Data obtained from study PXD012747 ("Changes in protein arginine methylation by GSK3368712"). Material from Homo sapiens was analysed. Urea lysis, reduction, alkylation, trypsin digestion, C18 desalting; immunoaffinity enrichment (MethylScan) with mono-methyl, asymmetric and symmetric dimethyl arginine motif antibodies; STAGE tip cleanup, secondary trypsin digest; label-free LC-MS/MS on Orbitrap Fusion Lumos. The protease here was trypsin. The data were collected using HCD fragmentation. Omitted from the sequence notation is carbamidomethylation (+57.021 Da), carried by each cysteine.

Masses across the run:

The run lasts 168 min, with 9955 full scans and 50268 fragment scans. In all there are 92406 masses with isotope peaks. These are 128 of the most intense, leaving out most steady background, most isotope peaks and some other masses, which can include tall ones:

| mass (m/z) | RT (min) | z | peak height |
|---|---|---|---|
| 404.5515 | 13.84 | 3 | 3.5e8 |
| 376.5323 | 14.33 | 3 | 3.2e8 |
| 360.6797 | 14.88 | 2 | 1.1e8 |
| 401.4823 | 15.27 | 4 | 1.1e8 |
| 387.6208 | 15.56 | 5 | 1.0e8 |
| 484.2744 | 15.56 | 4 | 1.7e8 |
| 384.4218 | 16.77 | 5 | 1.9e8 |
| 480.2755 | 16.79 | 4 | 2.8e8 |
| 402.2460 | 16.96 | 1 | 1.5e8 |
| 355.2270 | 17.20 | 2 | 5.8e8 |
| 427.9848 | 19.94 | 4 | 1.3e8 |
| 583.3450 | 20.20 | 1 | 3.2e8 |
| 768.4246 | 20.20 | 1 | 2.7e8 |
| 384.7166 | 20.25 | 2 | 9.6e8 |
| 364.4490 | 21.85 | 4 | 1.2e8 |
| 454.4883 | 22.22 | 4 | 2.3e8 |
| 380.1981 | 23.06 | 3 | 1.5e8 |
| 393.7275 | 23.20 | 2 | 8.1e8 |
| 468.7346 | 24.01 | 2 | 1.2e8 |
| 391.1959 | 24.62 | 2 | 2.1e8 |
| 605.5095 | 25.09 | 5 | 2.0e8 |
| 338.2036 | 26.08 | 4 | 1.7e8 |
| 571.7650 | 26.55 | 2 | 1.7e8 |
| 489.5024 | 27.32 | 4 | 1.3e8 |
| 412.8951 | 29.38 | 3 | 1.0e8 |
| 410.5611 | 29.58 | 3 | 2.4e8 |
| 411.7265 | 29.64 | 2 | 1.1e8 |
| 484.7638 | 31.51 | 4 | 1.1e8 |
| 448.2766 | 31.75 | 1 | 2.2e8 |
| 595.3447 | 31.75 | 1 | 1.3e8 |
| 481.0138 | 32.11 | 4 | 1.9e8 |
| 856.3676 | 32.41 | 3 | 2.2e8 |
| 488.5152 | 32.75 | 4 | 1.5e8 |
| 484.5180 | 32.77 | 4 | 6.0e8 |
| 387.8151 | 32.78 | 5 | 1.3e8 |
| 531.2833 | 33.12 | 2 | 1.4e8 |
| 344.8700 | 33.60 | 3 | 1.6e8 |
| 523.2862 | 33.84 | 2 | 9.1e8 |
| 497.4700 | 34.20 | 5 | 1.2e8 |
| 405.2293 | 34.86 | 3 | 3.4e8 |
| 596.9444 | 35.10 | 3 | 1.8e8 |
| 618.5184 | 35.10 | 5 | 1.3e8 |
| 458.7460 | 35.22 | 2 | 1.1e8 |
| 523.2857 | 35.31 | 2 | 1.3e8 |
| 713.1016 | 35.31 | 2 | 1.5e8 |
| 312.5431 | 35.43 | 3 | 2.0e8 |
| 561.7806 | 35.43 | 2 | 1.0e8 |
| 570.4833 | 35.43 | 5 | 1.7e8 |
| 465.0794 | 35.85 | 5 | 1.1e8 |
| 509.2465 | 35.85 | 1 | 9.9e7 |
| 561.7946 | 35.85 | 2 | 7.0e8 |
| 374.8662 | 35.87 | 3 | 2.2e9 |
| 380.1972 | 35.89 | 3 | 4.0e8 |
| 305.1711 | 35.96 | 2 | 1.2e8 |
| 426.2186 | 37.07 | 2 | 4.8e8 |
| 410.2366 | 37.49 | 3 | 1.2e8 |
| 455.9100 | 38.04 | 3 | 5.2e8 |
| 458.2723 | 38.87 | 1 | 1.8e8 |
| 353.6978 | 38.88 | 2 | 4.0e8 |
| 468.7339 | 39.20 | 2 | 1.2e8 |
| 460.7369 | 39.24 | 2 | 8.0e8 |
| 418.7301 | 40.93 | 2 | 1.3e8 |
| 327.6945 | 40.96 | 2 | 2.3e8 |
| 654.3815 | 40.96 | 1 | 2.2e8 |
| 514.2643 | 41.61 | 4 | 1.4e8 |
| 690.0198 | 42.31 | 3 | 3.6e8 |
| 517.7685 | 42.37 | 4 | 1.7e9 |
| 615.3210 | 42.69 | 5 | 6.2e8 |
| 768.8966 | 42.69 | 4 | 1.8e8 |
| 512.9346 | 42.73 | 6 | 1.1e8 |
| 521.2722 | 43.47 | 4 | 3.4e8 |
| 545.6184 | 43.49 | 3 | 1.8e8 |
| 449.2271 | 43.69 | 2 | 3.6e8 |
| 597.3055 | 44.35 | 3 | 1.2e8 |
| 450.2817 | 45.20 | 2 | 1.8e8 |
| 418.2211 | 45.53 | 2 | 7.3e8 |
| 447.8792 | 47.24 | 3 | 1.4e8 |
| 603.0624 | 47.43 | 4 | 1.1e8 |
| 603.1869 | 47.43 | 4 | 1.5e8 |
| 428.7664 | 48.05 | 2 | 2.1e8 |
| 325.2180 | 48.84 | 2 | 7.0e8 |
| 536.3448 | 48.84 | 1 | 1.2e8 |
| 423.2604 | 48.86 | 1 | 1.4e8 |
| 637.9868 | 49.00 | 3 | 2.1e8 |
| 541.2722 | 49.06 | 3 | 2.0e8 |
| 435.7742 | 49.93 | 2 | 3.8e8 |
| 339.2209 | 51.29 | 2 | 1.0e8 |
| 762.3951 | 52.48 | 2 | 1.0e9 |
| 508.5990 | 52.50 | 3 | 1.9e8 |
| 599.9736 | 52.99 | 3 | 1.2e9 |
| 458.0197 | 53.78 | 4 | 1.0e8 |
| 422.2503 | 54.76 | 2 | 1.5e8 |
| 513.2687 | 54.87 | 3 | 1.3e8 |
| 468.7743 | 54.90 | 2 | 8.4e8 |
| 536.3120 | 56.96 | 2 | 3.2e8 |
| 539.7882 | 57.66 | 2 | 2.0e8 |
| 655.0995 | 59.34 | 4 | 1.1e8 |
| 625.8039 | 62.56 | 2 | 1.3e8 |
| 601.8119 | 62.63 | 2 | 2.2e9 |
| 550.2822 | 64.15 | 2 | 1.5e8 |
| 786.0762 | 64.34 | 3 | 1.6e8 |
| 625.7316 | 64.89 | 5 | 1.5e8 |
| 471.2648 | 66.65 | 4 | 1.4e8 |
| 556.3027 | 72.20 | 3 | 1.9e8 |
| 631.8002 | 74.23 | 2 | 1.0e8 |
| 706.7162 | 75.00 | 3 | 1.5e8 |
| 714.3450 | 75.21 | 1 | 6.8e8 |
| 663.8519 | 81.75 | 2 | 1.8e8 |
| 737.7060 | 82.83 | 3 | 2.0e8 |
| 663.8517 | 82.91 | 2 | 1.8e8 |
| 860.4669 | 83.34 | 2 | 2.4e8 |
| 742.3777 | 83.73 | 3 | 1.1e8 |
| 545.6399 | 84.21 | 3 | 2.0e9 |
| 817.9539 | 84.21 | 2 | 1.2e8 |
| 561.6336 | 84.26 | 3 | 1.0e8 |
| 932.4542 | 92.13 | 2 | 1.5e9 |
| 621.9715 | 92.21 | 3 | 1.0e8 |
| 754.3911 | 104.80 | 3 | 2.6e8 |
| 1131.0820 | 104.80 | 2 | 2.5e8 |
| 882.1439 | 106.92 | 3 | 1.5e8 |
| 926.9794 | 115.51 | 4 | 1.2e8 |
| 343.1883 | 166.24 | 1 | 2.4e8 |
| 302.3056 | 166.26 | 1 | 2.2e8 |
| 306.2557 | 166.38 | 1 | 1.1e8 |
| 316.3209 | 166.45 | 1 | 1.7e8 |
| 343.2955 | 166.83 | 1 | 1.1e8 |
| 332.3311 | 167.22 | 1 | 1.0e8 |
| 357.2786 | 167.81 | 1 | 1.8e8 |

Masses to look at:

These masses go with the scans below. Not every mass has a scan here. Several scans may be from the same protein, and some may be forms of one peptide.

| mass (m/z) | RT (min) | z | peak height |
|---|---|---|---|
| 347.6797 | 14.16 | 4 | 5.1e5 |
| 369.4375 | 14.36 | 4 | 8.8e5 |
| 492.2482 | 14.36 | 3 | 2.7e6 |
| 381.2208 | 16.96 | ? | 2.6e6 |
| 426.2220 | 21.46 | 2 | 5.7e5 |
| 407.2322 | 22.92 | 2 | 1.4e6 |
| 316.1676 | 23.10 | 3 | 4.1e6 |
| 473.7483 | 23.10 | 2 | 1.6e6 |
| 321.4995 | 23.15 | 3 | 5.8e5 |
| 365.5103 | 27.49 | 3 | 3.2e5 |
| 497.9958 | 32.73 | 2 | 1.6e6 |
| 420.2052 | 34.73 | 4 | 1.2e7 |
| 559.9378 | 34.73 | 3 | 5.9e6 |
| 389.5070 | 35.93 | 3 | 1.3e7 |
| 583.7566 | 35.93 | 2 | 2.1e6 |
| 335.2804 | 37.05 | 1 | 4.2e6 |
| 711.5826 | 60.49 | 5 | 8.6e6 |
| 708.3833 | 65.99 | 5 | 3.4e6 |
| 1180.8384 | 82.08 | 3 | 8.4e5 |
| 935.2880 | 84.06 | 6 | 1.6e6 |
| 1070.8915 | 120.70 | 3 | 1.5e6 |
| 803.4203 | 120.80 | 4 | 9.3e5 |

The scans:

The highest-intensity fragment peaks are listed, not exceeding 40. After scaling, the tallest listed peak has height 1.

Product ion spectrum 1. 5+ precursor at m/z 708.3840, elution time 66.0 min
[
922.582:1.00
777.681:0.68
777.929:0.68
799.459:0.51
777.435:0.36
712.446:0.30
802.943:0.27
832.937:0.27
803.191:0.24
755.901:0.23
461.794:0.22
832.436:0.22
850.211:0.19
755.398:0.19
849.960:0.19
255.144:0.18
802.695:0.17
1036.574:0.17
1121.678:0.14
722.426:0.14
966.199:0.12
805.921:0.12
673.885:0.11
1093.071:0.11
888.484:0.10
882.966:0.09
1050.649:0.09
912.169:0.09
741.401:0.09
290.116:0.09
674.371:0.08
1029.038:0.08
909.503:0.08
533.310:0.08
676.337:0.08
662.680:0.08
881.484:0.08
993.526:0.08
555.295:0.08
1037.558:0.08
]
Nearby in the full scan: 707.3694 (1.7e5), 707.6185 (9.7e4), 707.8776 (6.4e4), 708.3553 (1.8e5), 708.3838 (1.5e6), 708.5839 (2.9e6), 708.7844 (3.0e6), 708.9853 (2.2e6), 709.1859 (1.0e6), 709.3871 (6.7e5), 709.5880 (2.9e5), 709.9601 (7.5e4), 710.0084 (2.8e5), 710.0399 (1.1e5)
Ion assignments: 712.446 = y6, 922.582 = y8 +PL, 461.794 = y8²⁺, 1050.649 = y9 +Q, 1121.678 = y10 +A, 722.426 = y13²⁺ +PPQ, 799.459 = y15²⁺ +PG, 533.310 = y15³⁺, 909.503 = y17²⁺ +GY, 966.199 = y26³⁺, 290.116 = int. GMT
Potential peptides: {"AAGMTPLYAGQR[Dimethyl]LPQHGYPGPPQAQPLPR[Dimethyl]QGVK": 0.30}
Source protein: Zinc finger MIZ domain-containing protein 2 (ZMIZ2, Q8NF64), if the peptide is right

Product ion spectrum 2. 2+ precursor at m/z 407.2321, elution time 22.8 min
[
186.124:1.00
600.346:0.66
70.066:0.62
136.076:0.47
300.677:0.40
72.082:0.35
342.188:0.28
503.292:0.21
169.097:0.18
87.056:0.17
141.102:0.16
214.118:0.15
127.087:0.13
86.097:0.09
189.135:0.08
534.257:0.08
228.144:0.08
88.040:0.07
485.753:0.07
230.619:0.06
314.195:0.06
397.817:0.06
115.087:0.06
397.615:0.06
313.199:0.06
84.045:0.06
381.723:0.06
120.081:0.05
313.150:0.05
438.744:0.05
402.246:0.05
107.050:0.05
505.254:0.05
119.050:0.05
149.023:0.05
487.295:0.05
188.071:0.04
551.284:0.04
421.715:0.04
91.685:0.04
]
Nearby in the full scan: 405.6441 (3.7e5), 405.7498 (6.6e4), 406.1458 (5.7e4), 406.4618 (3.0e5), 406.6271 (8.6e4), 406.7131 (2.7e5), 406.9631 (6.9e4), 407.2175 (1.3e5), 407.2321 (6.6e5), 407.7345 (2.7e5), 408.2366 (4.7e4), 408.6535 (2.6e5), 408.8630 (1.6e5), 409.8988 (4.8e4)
Ion assignments: 402.246 = y3 +NLR, 186.124 = b2 +KG, 169.097 = b2-NH3, 70.066 = immonium P, 84.045 = immonium E-H2O, 86.097 = immonium L/I, 87.056 = immonium N
Potential peptides: {"KGPENLR": 0.65}
Source protein: Obscurin (OBSCN, Q5VST9), if the peptide is right

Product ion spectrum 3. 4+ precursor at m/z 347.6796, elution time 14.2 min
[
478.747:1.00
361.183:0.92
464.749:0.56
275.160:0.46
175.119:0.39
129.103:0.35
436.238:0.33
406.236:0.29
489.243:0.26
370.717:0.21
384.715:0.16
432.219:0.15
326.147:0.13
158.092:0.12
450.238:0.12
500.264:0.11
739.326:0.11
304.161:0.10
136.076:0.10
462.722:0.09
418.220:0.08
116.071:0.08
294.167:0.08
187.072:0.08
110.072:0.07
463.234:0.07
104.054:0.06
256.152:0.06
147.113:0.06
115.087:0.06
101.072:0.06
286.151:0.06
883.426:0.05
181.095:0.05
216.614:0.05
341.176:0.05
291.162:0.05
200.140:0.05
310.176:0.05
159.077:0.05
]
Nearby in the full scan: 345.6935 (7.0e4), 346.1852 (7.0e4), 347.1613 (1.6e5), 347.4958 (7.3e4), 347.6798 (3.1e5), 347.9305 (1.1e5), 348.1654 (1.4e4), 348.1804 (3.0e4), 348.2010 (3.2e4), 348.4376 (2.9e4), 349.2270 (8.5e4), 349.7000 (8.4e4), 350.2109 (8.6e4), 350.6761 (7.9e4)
Ion assignments: 175.119 = y1 +R, 304.161 = y2 +E, 361.183 = y3 +G, 181.095 = y3²⁺, 432.219 = y4 +A, 216.614 = y4²⁺, 489.243 = y5 +G, 384.715 = b9²⁺, 450.238 = b10²⁺ +M, 478.747 = b11²⁺ +G, 158.092 = y1-NH3, 286.151 = y2-H2O, 463.234 = precursor³⁺, 159.077 = int. GE-CO, 187.072 = int. GE, 104.054 = immonium M
Potential peptides: {"GGR[Dimethyl]GGGR[Dimethyl]GGMGAGER": 0.35}
Source protein: a variant or close relative of RNA-binding protein EWS (EWSR1, Q01844), if the peptide is right

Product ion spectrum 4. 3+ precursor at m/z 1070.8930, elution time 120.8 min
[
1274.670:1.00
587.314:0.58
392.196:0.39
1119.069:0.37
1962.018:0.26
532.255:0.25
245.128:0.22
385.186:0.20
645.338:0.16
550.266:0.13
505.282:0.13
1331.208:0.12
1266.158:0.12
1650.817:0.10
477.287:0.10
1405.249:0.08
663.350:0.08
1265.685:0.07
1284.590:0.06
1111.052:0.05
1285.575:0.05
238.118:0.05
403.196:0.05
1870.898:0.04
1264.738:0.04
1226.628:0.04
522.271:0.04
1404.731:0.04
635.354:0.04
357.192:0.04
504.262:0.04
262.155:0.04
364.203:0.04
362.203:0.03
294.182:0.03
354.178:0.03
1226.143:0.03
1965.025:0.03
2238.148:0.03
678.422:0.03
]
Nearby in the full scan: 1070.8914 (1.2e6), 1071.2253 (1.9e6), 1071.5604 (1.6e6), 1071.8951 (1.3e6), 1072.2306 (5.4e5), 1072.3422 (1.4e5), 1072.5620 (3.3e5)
Ion assignments: 362.203 = y3 +QSK, 587.314 = y5 +PQ, 1284.590 = y11, 1870.898 = y16, 1119.069 = y20²⁺, 1226.143 = y22²⁺ +TI, 1274.670 = y23²⁺ +P, 1331.208 = y24²⁺ +I, 1404.731 = y25²⁺ +F, 403.196 = b4, 550.266 = b5 +F, 663.350 = b6 +I, 1266.158 = y23-NH3²⁺, 238.118 = b3-H2O, 385.186 = b4-H2O, 532.255 = b5-H2O, 645.338 = b6-H2O, 522.271 = a5, 635.354 = a6, 245.128 = int. PF, 354.178 = int. PQQ, 392.196 = int. PFF, 505.282 = int. PFFI
Potential peptides: {"SAPFFIPTIPGLVPR[Dimethyl]YAAPEQNNDPQQSK": 0.35}
Source protein: WD repeat-containing protein 36 (WDR36, Q8NI36), if the peptide is right

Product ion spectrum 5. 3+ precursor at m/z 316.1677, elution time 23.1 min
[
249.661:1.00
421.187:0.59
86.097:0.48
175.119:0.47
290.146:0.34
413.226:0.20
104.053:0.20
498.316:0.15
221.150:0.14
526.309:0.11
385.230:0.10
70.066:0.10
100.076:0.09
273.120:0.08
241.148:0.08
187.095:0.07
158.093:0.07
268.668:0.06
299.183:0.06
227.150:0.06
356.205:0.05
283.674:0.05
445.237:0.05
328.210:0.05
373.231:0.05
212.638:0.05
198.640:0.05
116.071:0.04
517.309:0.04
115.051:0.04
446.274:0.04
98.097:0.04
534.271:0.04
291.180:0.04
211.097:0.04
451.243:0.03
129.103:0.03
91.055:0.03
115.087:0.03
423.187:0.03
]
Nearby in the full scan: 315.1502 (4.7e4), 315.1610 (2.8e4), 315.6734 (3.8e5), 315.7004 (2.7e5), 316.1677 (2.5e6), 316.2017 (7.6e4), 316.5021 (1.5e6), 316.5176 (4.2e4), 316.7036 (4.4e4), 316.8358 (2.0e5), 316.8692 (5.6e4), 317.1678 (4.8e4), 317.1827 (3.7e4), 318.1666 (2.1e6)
Ion assignments: 175.119 = y1 +R, 290.146 = y2 +D, 421.187 = y3 +M, 211.097 = y3²⁺, 534.271 = y4 +L, 445.237 = y8²⁺, 115.051 = b2 +GG, 299.183 = b3 +R[Dimethyl], 356.205 = b4 +G, 413.226 = b5 +G, 526.309 = b6 +L, 158.093 = y1-NH3, 273.120 = y2-NH3, 328.210 = a4, 385.230 = a5, 498.316 = a6, 86.097 = immonium L/I, 104.053 = immonium M
Potential peptides: {"GGR[Dimethyl]GGLMDR": 0.90}
Source protein: RNA-binding protein EWS (EWSR1, Q01844)

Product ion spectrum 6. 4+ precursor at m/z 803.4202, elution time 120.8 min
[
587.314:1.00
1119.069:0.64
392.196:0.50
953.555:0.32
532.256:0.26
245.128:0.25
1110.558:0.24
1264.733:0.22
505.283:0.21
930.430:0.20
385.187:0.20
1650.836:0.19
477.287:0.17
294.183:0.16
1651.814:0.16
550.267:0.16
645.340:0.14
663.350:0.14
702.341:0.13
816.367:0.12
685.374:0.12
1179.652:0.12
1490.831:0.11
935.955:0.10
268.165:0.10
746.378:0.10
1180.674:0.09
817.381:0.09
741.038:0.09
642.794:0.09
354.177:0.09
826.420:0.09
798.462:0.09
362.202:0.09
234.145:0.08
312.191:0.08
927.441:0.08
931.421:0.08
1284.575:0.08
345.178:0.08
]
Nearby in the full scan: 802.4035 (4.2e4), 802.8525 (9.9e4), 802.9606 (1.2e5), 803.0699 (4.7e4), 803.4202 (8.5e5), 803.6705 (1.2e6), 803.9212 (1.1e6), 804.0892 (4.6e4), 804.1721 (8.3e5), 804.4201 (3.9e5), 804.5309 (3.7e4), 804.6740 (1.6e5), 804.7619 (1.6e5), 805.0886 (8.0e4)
Ion assignments: 234.145 = y2 +SK, 362.202 = y3 +Q, 587.314 = y5 +PQ, 702.341 = y6 +D, 930.430 = y8 +NN, 1284.575 = y11 +PEQ, 642.794 = y11²⁺, 935.955 = y16²⁺, 1119.069 = y20²⁺, 746.378 = y20³⁺, 550.267 = b5, 663.350 = b6 +I, 345.178 = y3-NH3, 927.441 = y16-NH3²⁺, 1110.558 = y20-NH3²⁺, 385.187 = b4-H2O, 532.256 = b5-H2O, 645.340 = b6-H2O, 245.128 = int. PF, 268.165 = int. IPG, 294.183 = int. IPT-H2O, 312.191 = int. IPT, 354.177 = int. PQQ, 392.196 = int. PFF, 505.283 = int. PFFI
Potential peptides: {"SAPFFIPTIPGLVPR[Dimethyl]YAAPEQNNDPQQSK": 0.35}
Source protein: WD repeat-containing protein 36 (WDR36, Q8NI36), if the peptide is right

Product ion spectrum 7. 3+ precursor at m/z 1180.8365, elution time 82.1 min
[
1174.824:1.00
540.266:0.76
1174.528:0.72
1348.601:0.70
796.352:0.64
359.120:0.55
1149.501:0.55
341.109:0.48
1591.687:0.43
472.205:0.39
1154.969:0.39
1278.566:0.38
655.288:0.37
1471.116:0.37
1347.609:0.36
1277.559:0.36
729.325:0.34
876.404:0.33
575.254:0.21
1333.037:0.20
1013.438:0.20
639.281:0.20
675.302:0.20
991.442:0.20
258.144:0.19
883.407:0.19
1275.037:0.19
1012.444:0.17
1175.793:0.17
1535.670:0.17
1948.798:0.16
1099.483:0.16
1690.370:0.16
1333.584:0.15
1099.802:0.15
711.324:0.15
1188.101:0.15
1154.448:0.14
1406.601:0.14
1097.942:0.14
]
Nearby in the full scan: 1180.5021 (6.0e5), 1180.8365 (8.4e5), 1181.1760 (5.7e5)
Ion assignments: 540.266 = y4, 655.288 = y5 +D, 883.407 = y7 +EV, 1012.444 = y8 +E, 1149.501 = y9 +H, 575.254 = y9²⁺, 1277.559 = y11 +GA, 639.281 = y11²⁺, 1348.601 = y12 +A, 1591.687 = y14 +GW, 796.352 = y14²⁺, 1154.448 = y20²⁺, 1275.037 = y22²⁺ +QL, 359.120 = b3 +EDN, 472.205 = b4 +L, 876.404 = b7 +KEF, 991.442 = b8 +D, 1347.609 = b11 +QLD, 1948.798 = b16, 258.144 = y2-H2O, 341.109 = b3-H2O, 711.324 = b6-H2O, 729.325 = b12-H2O²⁺, 1174.824 = precursor-NH3³⁺, 1278.566 = y11+i
Potential peptides: {"EDNLKEFDQLDQENDDGWAGAHEEVDYTEK with an M+1 precursor": 0.70, "EDNLKEFDQLDQEN[Deamidated]DDGWAGAHEEVDYTEK": 0.10, "EDNLKEFDQLDQ[Deamidated]ENDDGWAGAHEEVDYTEK": 0.05}
Source protein: Protein PRRC2A (PRRC2A, P48634)

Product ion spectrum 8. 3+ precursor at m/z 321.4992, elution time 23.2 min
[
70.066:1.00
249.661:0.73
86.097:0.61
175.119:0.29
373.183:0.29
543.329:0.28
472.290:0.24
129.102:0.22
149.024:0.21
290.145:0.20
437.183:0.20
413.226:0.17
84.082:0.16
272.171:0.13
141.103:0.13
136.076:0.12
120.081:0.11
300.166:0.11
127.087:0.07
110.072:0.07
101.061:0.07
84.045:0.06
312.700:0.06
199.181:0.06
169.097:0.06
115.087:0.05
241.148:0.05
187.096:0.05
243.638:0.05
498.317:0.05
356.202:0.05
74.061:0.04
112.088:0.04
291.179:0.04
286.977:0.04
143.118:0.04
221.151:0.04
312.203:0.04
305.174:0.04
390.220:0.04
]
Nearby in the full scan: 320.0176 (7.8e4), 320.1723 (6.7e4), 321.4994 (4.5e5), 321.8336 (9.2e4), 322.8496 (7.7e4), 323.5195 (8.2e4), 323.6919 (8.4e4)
Against scan 5, this peptide measures about 15.99 Da heavier. Recurring here: scan 5's b4, b5, y1 and y2. Shifted by that mass: that scan's y3 to 437.183.
Ion assignments: 175.119 = y1 +R, 290.145 = y2 +D, 437.183 = y3 +M[Oxidation], 356.202 = b4, 413.226 = b5 +G, 373.183 = y3-CH4SO, 300.166 = precursor-CH4SO³⁺, 86.097 = immonium L/I, 112.088 = immonium R-NH3
Potential peptides: {"GGR[Dimethyl]GGLM[Oxidation]DR": 0.85}
Source protein: RNA-binding protein EWS (EWSR1, Q01844)

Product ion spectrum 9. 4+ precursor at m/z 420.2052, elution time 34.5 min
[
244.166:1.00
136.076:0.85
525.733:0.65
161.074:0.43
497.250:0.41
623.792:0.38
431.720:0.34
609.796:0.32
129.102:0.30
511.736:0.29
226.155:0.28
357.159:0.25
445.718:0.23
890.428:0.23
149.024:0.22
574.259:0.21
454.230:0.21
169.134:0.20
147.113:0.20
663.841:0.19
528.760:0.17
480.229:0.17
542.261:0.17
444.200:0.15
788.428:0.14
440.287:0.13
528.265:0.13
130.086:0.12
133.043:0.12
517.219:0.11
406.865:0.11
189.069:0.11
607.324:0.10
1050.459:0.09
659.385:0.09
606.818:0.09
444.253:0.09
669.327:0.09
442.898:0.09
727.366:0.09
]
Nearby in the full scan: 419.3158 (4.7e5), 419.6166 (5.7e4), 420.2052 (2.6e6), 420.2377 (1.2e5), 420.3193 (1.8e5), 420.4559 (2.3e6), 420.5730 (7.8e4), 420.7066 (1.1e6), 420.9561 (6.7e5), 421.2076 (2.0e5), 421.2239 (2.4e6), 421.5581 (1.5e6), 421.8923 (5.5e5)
Ion assignments: 147.113 = y1 +K, 244.166 = y2 +P, 440.287 = y4 +PV, 606.818 = y9²⁺, 663.841 = y10²⁺ +N, 442.898 = y10³⁺, 497.250 = y11³⁺ +Y, 189.069 = b2 +GM, 129.102 = y1-H2O, 130.086 = y1-NH3, 226.155 = y2-H2O, 161.074 = a2, 357.159 = int. CPV, 133.043 = immonium C(cam), 136.076 = immonium Y, 607.324 = y9²⁺+i
Potential peptides: {"GMYNQR[Dimethyl]YHCPVPK": 0.80}
Source protein: Double-stranded RNA-binding protein Staufen homolog 2 (STAU2, Q9NUL3), if the peptide is right

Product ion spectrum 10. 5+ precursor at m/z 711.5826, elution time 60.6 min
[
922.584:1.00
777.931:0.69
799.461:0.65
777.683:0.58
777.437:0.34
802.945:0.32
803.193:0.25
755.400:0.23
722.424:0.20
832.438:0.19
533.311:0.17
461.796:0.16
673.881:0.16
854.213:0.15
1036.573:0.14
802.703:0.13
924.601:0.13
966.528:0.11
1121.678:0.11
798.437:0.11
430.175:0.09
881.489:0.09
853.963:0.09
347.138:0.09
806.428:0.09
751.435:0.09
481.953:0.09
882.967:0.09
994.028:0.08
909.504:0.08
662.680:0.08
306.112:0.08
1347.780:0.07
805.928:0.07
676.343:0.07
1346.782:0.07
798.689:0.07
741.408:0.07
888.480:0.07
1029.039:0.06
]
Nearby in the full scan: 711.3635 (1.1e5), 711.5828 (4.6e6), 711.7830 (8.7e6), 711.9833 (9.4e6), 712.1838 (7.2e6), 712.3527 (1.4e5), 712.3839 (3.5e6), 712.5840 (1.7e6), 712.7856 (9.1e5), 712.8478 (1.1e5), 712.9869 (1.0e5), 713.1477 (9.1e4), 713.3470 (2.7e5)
Ion assignments: 922.584 = y8, 461.796 = y8²⁺, 1121.678 = y10 +AQ, 1346.782 = y12 +PQ, 722.424 = y13²⁺ +P, 481.953 = y13³⁺, 799.461 = y15²⁺ +PG, 533.311 = y15³⁺, 909.504 = y17²⁺ +GY, 347.138 = b4, 430.175 = b5-H2O, 306.112 = int. GM[Oxidation]T, 1347.780 = y12+i
Potential peptides: {"AAGM[Oxidation]TPLYAGQR[Dimethyl]LPQHGYPGPPQAQPLPR[Dimethyl]QGVK": 0.30}
Source protein: Zinc finger MIZ domain-containing protein 2 (ZMIZ2, Q8NF64), if the peptide is right

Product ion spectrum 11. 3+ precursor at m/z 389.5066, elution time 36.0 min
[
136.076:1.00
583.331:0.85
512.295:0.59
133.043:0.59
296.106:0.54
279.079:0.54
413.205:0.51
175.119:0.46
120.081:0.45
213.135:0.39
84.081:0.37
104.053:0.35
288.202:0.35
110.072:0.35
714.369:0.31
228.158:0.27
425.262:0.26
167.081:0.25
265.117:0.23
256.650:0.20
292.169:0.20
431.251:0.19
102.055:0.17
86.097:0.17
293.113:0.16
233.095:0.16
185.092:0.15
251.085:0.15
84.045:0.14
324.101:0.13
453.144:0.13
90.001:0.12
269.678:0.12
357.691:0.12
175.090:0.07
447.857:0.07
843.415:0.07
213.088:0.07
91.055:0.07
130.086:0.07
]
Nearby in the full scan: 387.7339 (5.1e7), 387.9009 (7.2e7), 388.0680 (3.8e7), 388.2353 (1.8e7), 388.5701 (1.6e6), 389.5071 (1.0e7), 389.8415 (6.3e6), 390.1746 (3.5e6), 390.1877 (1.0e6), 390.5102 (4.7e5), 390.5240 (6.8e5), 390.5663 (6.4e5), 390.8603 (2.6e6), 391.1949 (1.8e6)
Ion assignments: 175.119 = y1 +R, 288.202 = y2 +L, 425.262 = y3 +H, 213.135 = y3²⁺, 512.295 = y4 +S, 256.650 = y4²⁺, 583.331 = y5 +A, 292.169 = y5²⁺, 714.369 = y6 +M, 357.691 = y6²⁺, 843.415 = y7 +E, 324.101 = b2 +CY, 453.144 = b3 +E, 413.205 = y7-H2O²⁺, 133.043 = a1, 296.106 = a2, 265.117 = int. YE-CO, 293.113 = int. YE, 84.045 = immonium E-H2O, 86.097 = immonium L/I, 102.055 = immonium E, 104.053 = immonium M, 110.072 = immonium H, 136.076 = immonium Y
Potential peptides: {"CYEMASHLR": 0.99}
Source protein: Profilin-1 (PFN1, P07737)

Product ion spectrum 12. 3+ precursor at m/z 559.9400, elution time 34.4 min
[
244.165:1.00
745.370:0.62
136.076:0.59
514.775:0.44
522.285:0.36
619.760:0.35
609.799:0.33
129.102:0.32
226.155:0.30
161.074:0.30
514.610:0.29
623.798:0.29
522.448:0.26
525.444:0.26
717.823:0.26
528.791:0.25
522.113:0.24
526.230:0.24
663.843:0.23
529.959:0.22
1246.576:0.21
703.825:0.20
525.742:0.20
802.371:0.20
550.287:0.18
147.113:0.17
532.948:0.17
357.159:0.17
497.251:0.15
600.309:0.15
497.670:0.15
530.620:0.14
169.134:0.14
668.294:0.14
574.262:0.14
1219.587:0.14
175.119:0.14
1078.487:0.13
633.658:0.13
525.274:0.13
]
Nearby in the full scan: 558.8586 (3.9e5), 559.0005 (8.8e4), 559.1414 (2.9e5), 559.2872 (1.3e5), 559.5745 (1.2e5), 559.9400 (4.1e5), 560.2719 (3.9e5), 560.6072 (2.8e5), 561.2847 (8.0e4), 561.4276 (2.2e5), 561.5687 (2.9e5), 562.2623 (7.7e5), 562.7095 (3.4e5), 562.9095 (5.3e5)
Ion assignments: 147.113 = y1 +K, 244.165 = y2 +P, 663.843 = y10²⁺, 745.370 = y11²⁺ +Y, 497.251 = y11³⁺, 1078.487 = b8, 619.760 = b9²⁺ +C, 668.294 = b10²⁺ +P, 717.823 = b11²⁺ +V, 129.102 = y1-H2O, 226.155 = y2-H2O, 802.371 = y12-NH3²⁺, 161.074 = a2, 357.159 = int. CPV, 136.076 = immonium Y
Potential peptides: {"GMYNQR[Dimethyl]YHCPVPK": 0.85}
Source protein: Double-stranded RNA-binding protein Staufen homolog 2 (STAU2, Q9NUL3)

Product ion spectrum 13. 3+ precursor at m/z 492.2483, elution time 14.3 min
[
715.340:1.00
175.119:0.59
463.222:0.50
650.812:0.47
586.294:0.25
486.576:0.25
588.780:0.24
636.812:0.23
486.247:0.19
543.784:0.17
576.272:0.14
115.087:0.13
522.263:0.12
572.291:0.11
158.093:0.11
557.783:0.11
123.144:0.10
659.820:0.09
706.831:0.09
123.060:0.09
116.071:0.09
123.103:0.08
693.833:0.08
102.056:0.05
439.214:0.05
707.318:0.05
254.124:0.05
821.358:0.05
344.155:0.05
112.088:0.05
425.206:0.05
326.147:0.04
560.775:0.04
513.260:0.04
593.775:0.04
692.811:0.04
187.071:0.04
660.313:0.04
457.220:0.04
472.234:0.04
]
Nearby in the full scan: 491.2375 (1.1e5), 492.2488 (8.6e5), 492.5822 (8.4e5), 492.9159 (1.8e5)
Ion assignments: 175.119 = y1 +R, 576.272 = y6, 707.318 = y7 +M, 821.358 = y9 +GG, 588.780 = y13²⁺, 522.263 = b12²⁺, 557.783 = b13²⁺ +A, 586.294 = b14²⁺ +G, 650.812 = b15²⁺ +E, 158.093 = y1-NH3, 344.155 = y3-NH3, 513.260 = b12-H2O²⁺, 486.247 = precursor-H2O³⁺, 486.576 = precursor-NH3³⁺, 187.071 = int. GE, 102.056 = immonium E, 112.088 = immonium R-NH3
Potential peptides: {"GGR[Dimethyl]GGGR[Dimethyl]GGMGSAGER": 0.85}
Source protein: RNA-binding protein EWS (EWSR1, Q01844)

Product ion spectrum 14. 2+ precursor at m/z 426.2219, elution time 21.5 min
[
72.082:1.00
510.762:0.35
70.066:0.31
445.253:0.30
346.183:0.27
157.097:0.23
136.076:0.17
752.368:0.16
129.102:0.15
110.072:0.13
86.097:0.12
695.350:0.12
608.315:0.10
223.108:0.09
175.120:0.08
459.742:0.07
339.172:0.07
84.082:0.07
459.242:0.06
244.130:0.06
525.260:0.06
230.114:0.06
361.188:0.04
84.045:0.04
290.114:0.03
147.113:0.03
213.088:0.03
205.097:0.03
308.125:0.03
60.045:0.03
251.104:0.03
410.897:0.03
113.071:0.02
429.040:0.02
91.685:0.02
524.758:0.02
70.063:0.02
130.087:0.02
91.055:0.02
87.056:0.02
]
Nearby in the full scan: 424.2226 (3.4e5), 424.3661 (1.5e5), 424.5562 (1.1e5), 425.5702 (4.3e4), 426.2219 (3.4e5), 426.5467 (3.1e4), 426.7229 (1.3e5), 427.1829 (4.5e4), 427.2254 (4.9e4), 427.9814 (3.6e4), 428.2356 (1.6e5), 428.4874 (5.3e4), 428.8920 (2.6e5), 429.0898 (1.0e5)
Ion assignments: 175.120 = y1 +R, 346.183 = y3 +GN, 445.253 = y4 +V, 608.315 = y5 +Y, 695.350 = y6 +S, 752.368 = y7 +G, 157.097 = b2 +VG, 244.130 = b3 +S, 339.172 = y6-H2O²⁺, 129.102 = a2, 223.108 = int. SY-CO, 251.104 = int. SY, 290.114 = int. GSY-H2O, 308.125 = int. GSY, 60.045 = immonium S, 72.082 = immonium V, 87.056 = immonium N, 136.076 = immonium Y
Potential peptides: {"VGSYVGNR": 0.99}
Source protein: Alcohol dehydrogenase 1 (ADH1, P00330, Saccharomyces cerevisiae), a common contaminant

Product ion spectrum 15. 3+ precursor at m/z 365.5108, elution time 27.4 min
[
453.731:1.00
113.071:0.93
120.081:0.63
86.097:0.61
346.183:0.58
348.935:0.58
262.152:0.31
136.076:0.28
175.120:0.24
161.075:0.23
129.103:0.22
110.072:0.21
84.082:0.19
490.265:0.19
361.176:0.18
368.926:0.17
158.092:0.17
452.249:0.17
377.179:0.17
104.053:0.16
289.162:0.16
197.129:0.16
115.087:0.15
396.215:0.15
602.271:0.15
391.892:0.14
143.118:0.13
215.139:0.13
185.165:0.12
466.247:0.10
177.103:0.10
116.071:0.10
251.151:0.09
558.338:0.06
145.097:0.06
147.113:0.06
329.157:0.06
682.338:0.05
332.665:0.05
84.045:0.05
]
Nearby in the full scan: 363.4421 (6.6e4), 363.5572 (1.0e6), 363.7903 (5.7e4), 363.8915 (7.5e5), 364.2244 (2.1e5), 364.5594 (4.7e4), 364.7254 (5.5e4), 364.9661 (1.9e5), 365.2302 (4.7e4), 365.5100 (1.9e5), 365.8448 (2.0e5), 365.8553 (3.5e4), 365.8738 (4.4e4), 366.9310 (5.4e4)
Ion assignments: 175.120 = y1 +R, 289.162 = y3 +GG, 346.183 = y4 +G, 396.215 = y8²⁺, 453.731 = y9²⁺ +D, 602.271 = b6, 158.092 = y1-NH3, 329.157 = y4-NH3, 161.075 = a2, 104.053 = immonium M, 120.081 = immonium F
Potential peptides: {"GMDR[Dimethyl]GGFGGGR": 0.85}
Source protein: RNA-binding protein EWS (EWSR1, Q01844)

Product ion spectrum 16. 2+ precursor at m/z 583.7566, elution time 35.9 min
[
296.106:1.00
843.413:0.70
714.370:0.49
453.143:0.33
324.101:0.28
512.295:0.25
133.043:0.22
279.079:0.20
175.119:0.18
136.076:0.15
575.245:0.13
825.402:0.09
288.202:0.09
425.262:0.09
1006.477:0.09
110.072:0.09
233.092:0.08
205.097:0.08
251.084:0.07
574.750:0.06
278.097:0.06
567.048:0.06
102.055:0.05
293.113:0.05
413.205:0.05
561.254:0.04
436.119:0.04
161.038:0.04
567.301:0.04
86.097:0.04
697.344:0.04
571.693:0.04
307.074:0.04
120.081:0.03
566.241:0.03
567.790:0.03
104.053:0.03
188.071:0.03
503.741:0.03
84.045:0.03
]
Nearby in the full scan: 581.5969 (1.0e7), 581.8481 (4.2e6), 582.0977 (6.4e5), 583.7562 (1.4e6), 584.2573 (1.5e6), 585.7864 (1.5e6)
Same neutral mass as scan 11, in a different charge state and at about the same time. Shared peaks include scan 11's b2, b3, y1, y2, y3, y4, y6 and y7.
Ion assignments: 175.119 = y1 +R, 288.202 = y2 +L, 425.262 = y3 +H, 512.295 = y4 +S, 714.370 = y6 +MA, 843.413 = y7 +E, 1006.477 = y8 +Y, 503.741 = y8²⁺, 324.101 = b2 +CY, 453.143 = b3 +E, 697.344 = y6-NH3, 825.402 = y7-H2O, 413.205 = y7-H2O²⁺, 133.043 = a1, 296.106 = a2, 574.750 = precursor-H2O²⁺, 575.245 = precursor-NH3²⁺, 293.113 = int. YE, 84.045 = immonium E-H2O, 86.097 = immonium L/I, 102.055 = immonium E, 104.053 = immonium M, 110.072 = immonium H, 136.076 = immonium Y
Potential peptides: {"CYEMASHLR": 0.99}
Source protein: Profilin-1 (PFN1, P07737)

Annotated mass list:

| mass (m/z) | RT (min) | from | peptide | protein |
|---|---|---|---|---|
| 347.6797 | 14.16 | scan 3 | GGR[Dimethyl]GGGR[Dimethyl]GGMGAGER (only a guess) | a variant or close relative of EWSR1, if the peptide is right |
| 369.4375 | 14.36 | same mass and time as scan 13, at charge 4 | GGR[Dimethyl]GGGR[Dimethyl]GGMGSAGER | EWSR1 |
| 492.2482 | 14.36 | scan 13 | GGR[Dimethyl]GGGR[Dimethyl]GGMGSAGER | EWSR1 |
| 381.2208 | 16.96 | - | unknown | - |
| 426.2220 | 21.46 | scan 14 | VGSYVGNR | ADH1 of Saccharomyces cerevisiae, a contaminant |
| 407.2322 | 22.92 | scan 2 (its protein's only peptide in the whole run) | KGPENLR (uncertain) | OBSCN, if the peptide is right (rests on one peptide) |
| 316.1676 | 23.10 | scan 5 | GGR[Dimethyl]GGLMDR | EWSR1 |
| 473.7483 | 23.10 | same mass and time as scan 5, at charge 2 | GGR[Dimethyl]GGLMDR | EWSR1 |
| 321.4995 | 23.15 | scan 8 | GGR[Dimethyl]GGLM[Oxidation]DR | EWSR1 |
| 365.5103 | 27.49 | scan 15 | GMDR[Dimethyl]GGFGGGR | EWSR1 |
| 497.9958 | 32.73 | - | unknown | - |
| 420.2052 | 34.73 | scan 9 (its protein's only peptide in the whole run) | GMYNQR[Dimethyl]YHCPVPK (uncertain) | STAU2, if the peptide is right (rests on one peptide) |
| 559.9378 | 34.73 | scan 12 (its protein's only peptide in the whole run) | GMYNQR[Dimethyl]YHCPVPK | STAU2 (rests on one peptide) |
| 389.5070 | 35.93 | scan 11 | CYEMASHLR | PFN1 |
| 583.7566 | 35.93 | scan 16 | CYEMASHLR | PFN1 |
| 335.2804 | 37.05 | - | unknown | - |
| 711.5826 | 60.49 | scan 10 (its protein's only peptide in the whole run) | AAGM[Oxidation]TPLYAGQR[Dimethyl]LPQHGYPGPPQAQPLPR[Dimethyl]QGVK (only a guess) | ZMIZ2, if the peptide is right (rests on one peptide) |
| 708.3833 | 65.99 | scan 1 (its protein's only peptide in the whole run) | AAGMTPLYAGQR[Dimethyl]LPQHGYPGPPQAQPLPR[Dimethyl]QGVK (only a guess) | ZMIZ2, if the peptide is right (rests on one peptide) |
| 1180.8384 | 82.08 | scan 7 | EDNLKEFDQLDQENDDGWAGAHEEVDYTEK with an M+1 precursor (modification uncertain) | PRRC2A |
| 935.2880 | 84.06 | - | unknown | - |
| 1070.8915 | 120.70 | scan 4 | SAPFFIPTIPGLVPR[Dimethyl]YAAPEQNNDPQQSK (only a guess) | WDR36, if the peptide is right |
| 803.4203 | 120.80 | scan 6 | SAPFFIPTIPGLVPR[Dimethyl]YAAPEQNNDPQQSK (only a guess) | WDR36, if the peptide is right |

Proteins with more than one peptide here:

- Scans 5, 8, 13 and 15: 3 peptides of RNA-binding protein EWS (EWSR1, Q01844). These scans cover residues 315-330, 573-581 and 604-614 of its 656 residues. Scan 3 may belong here too.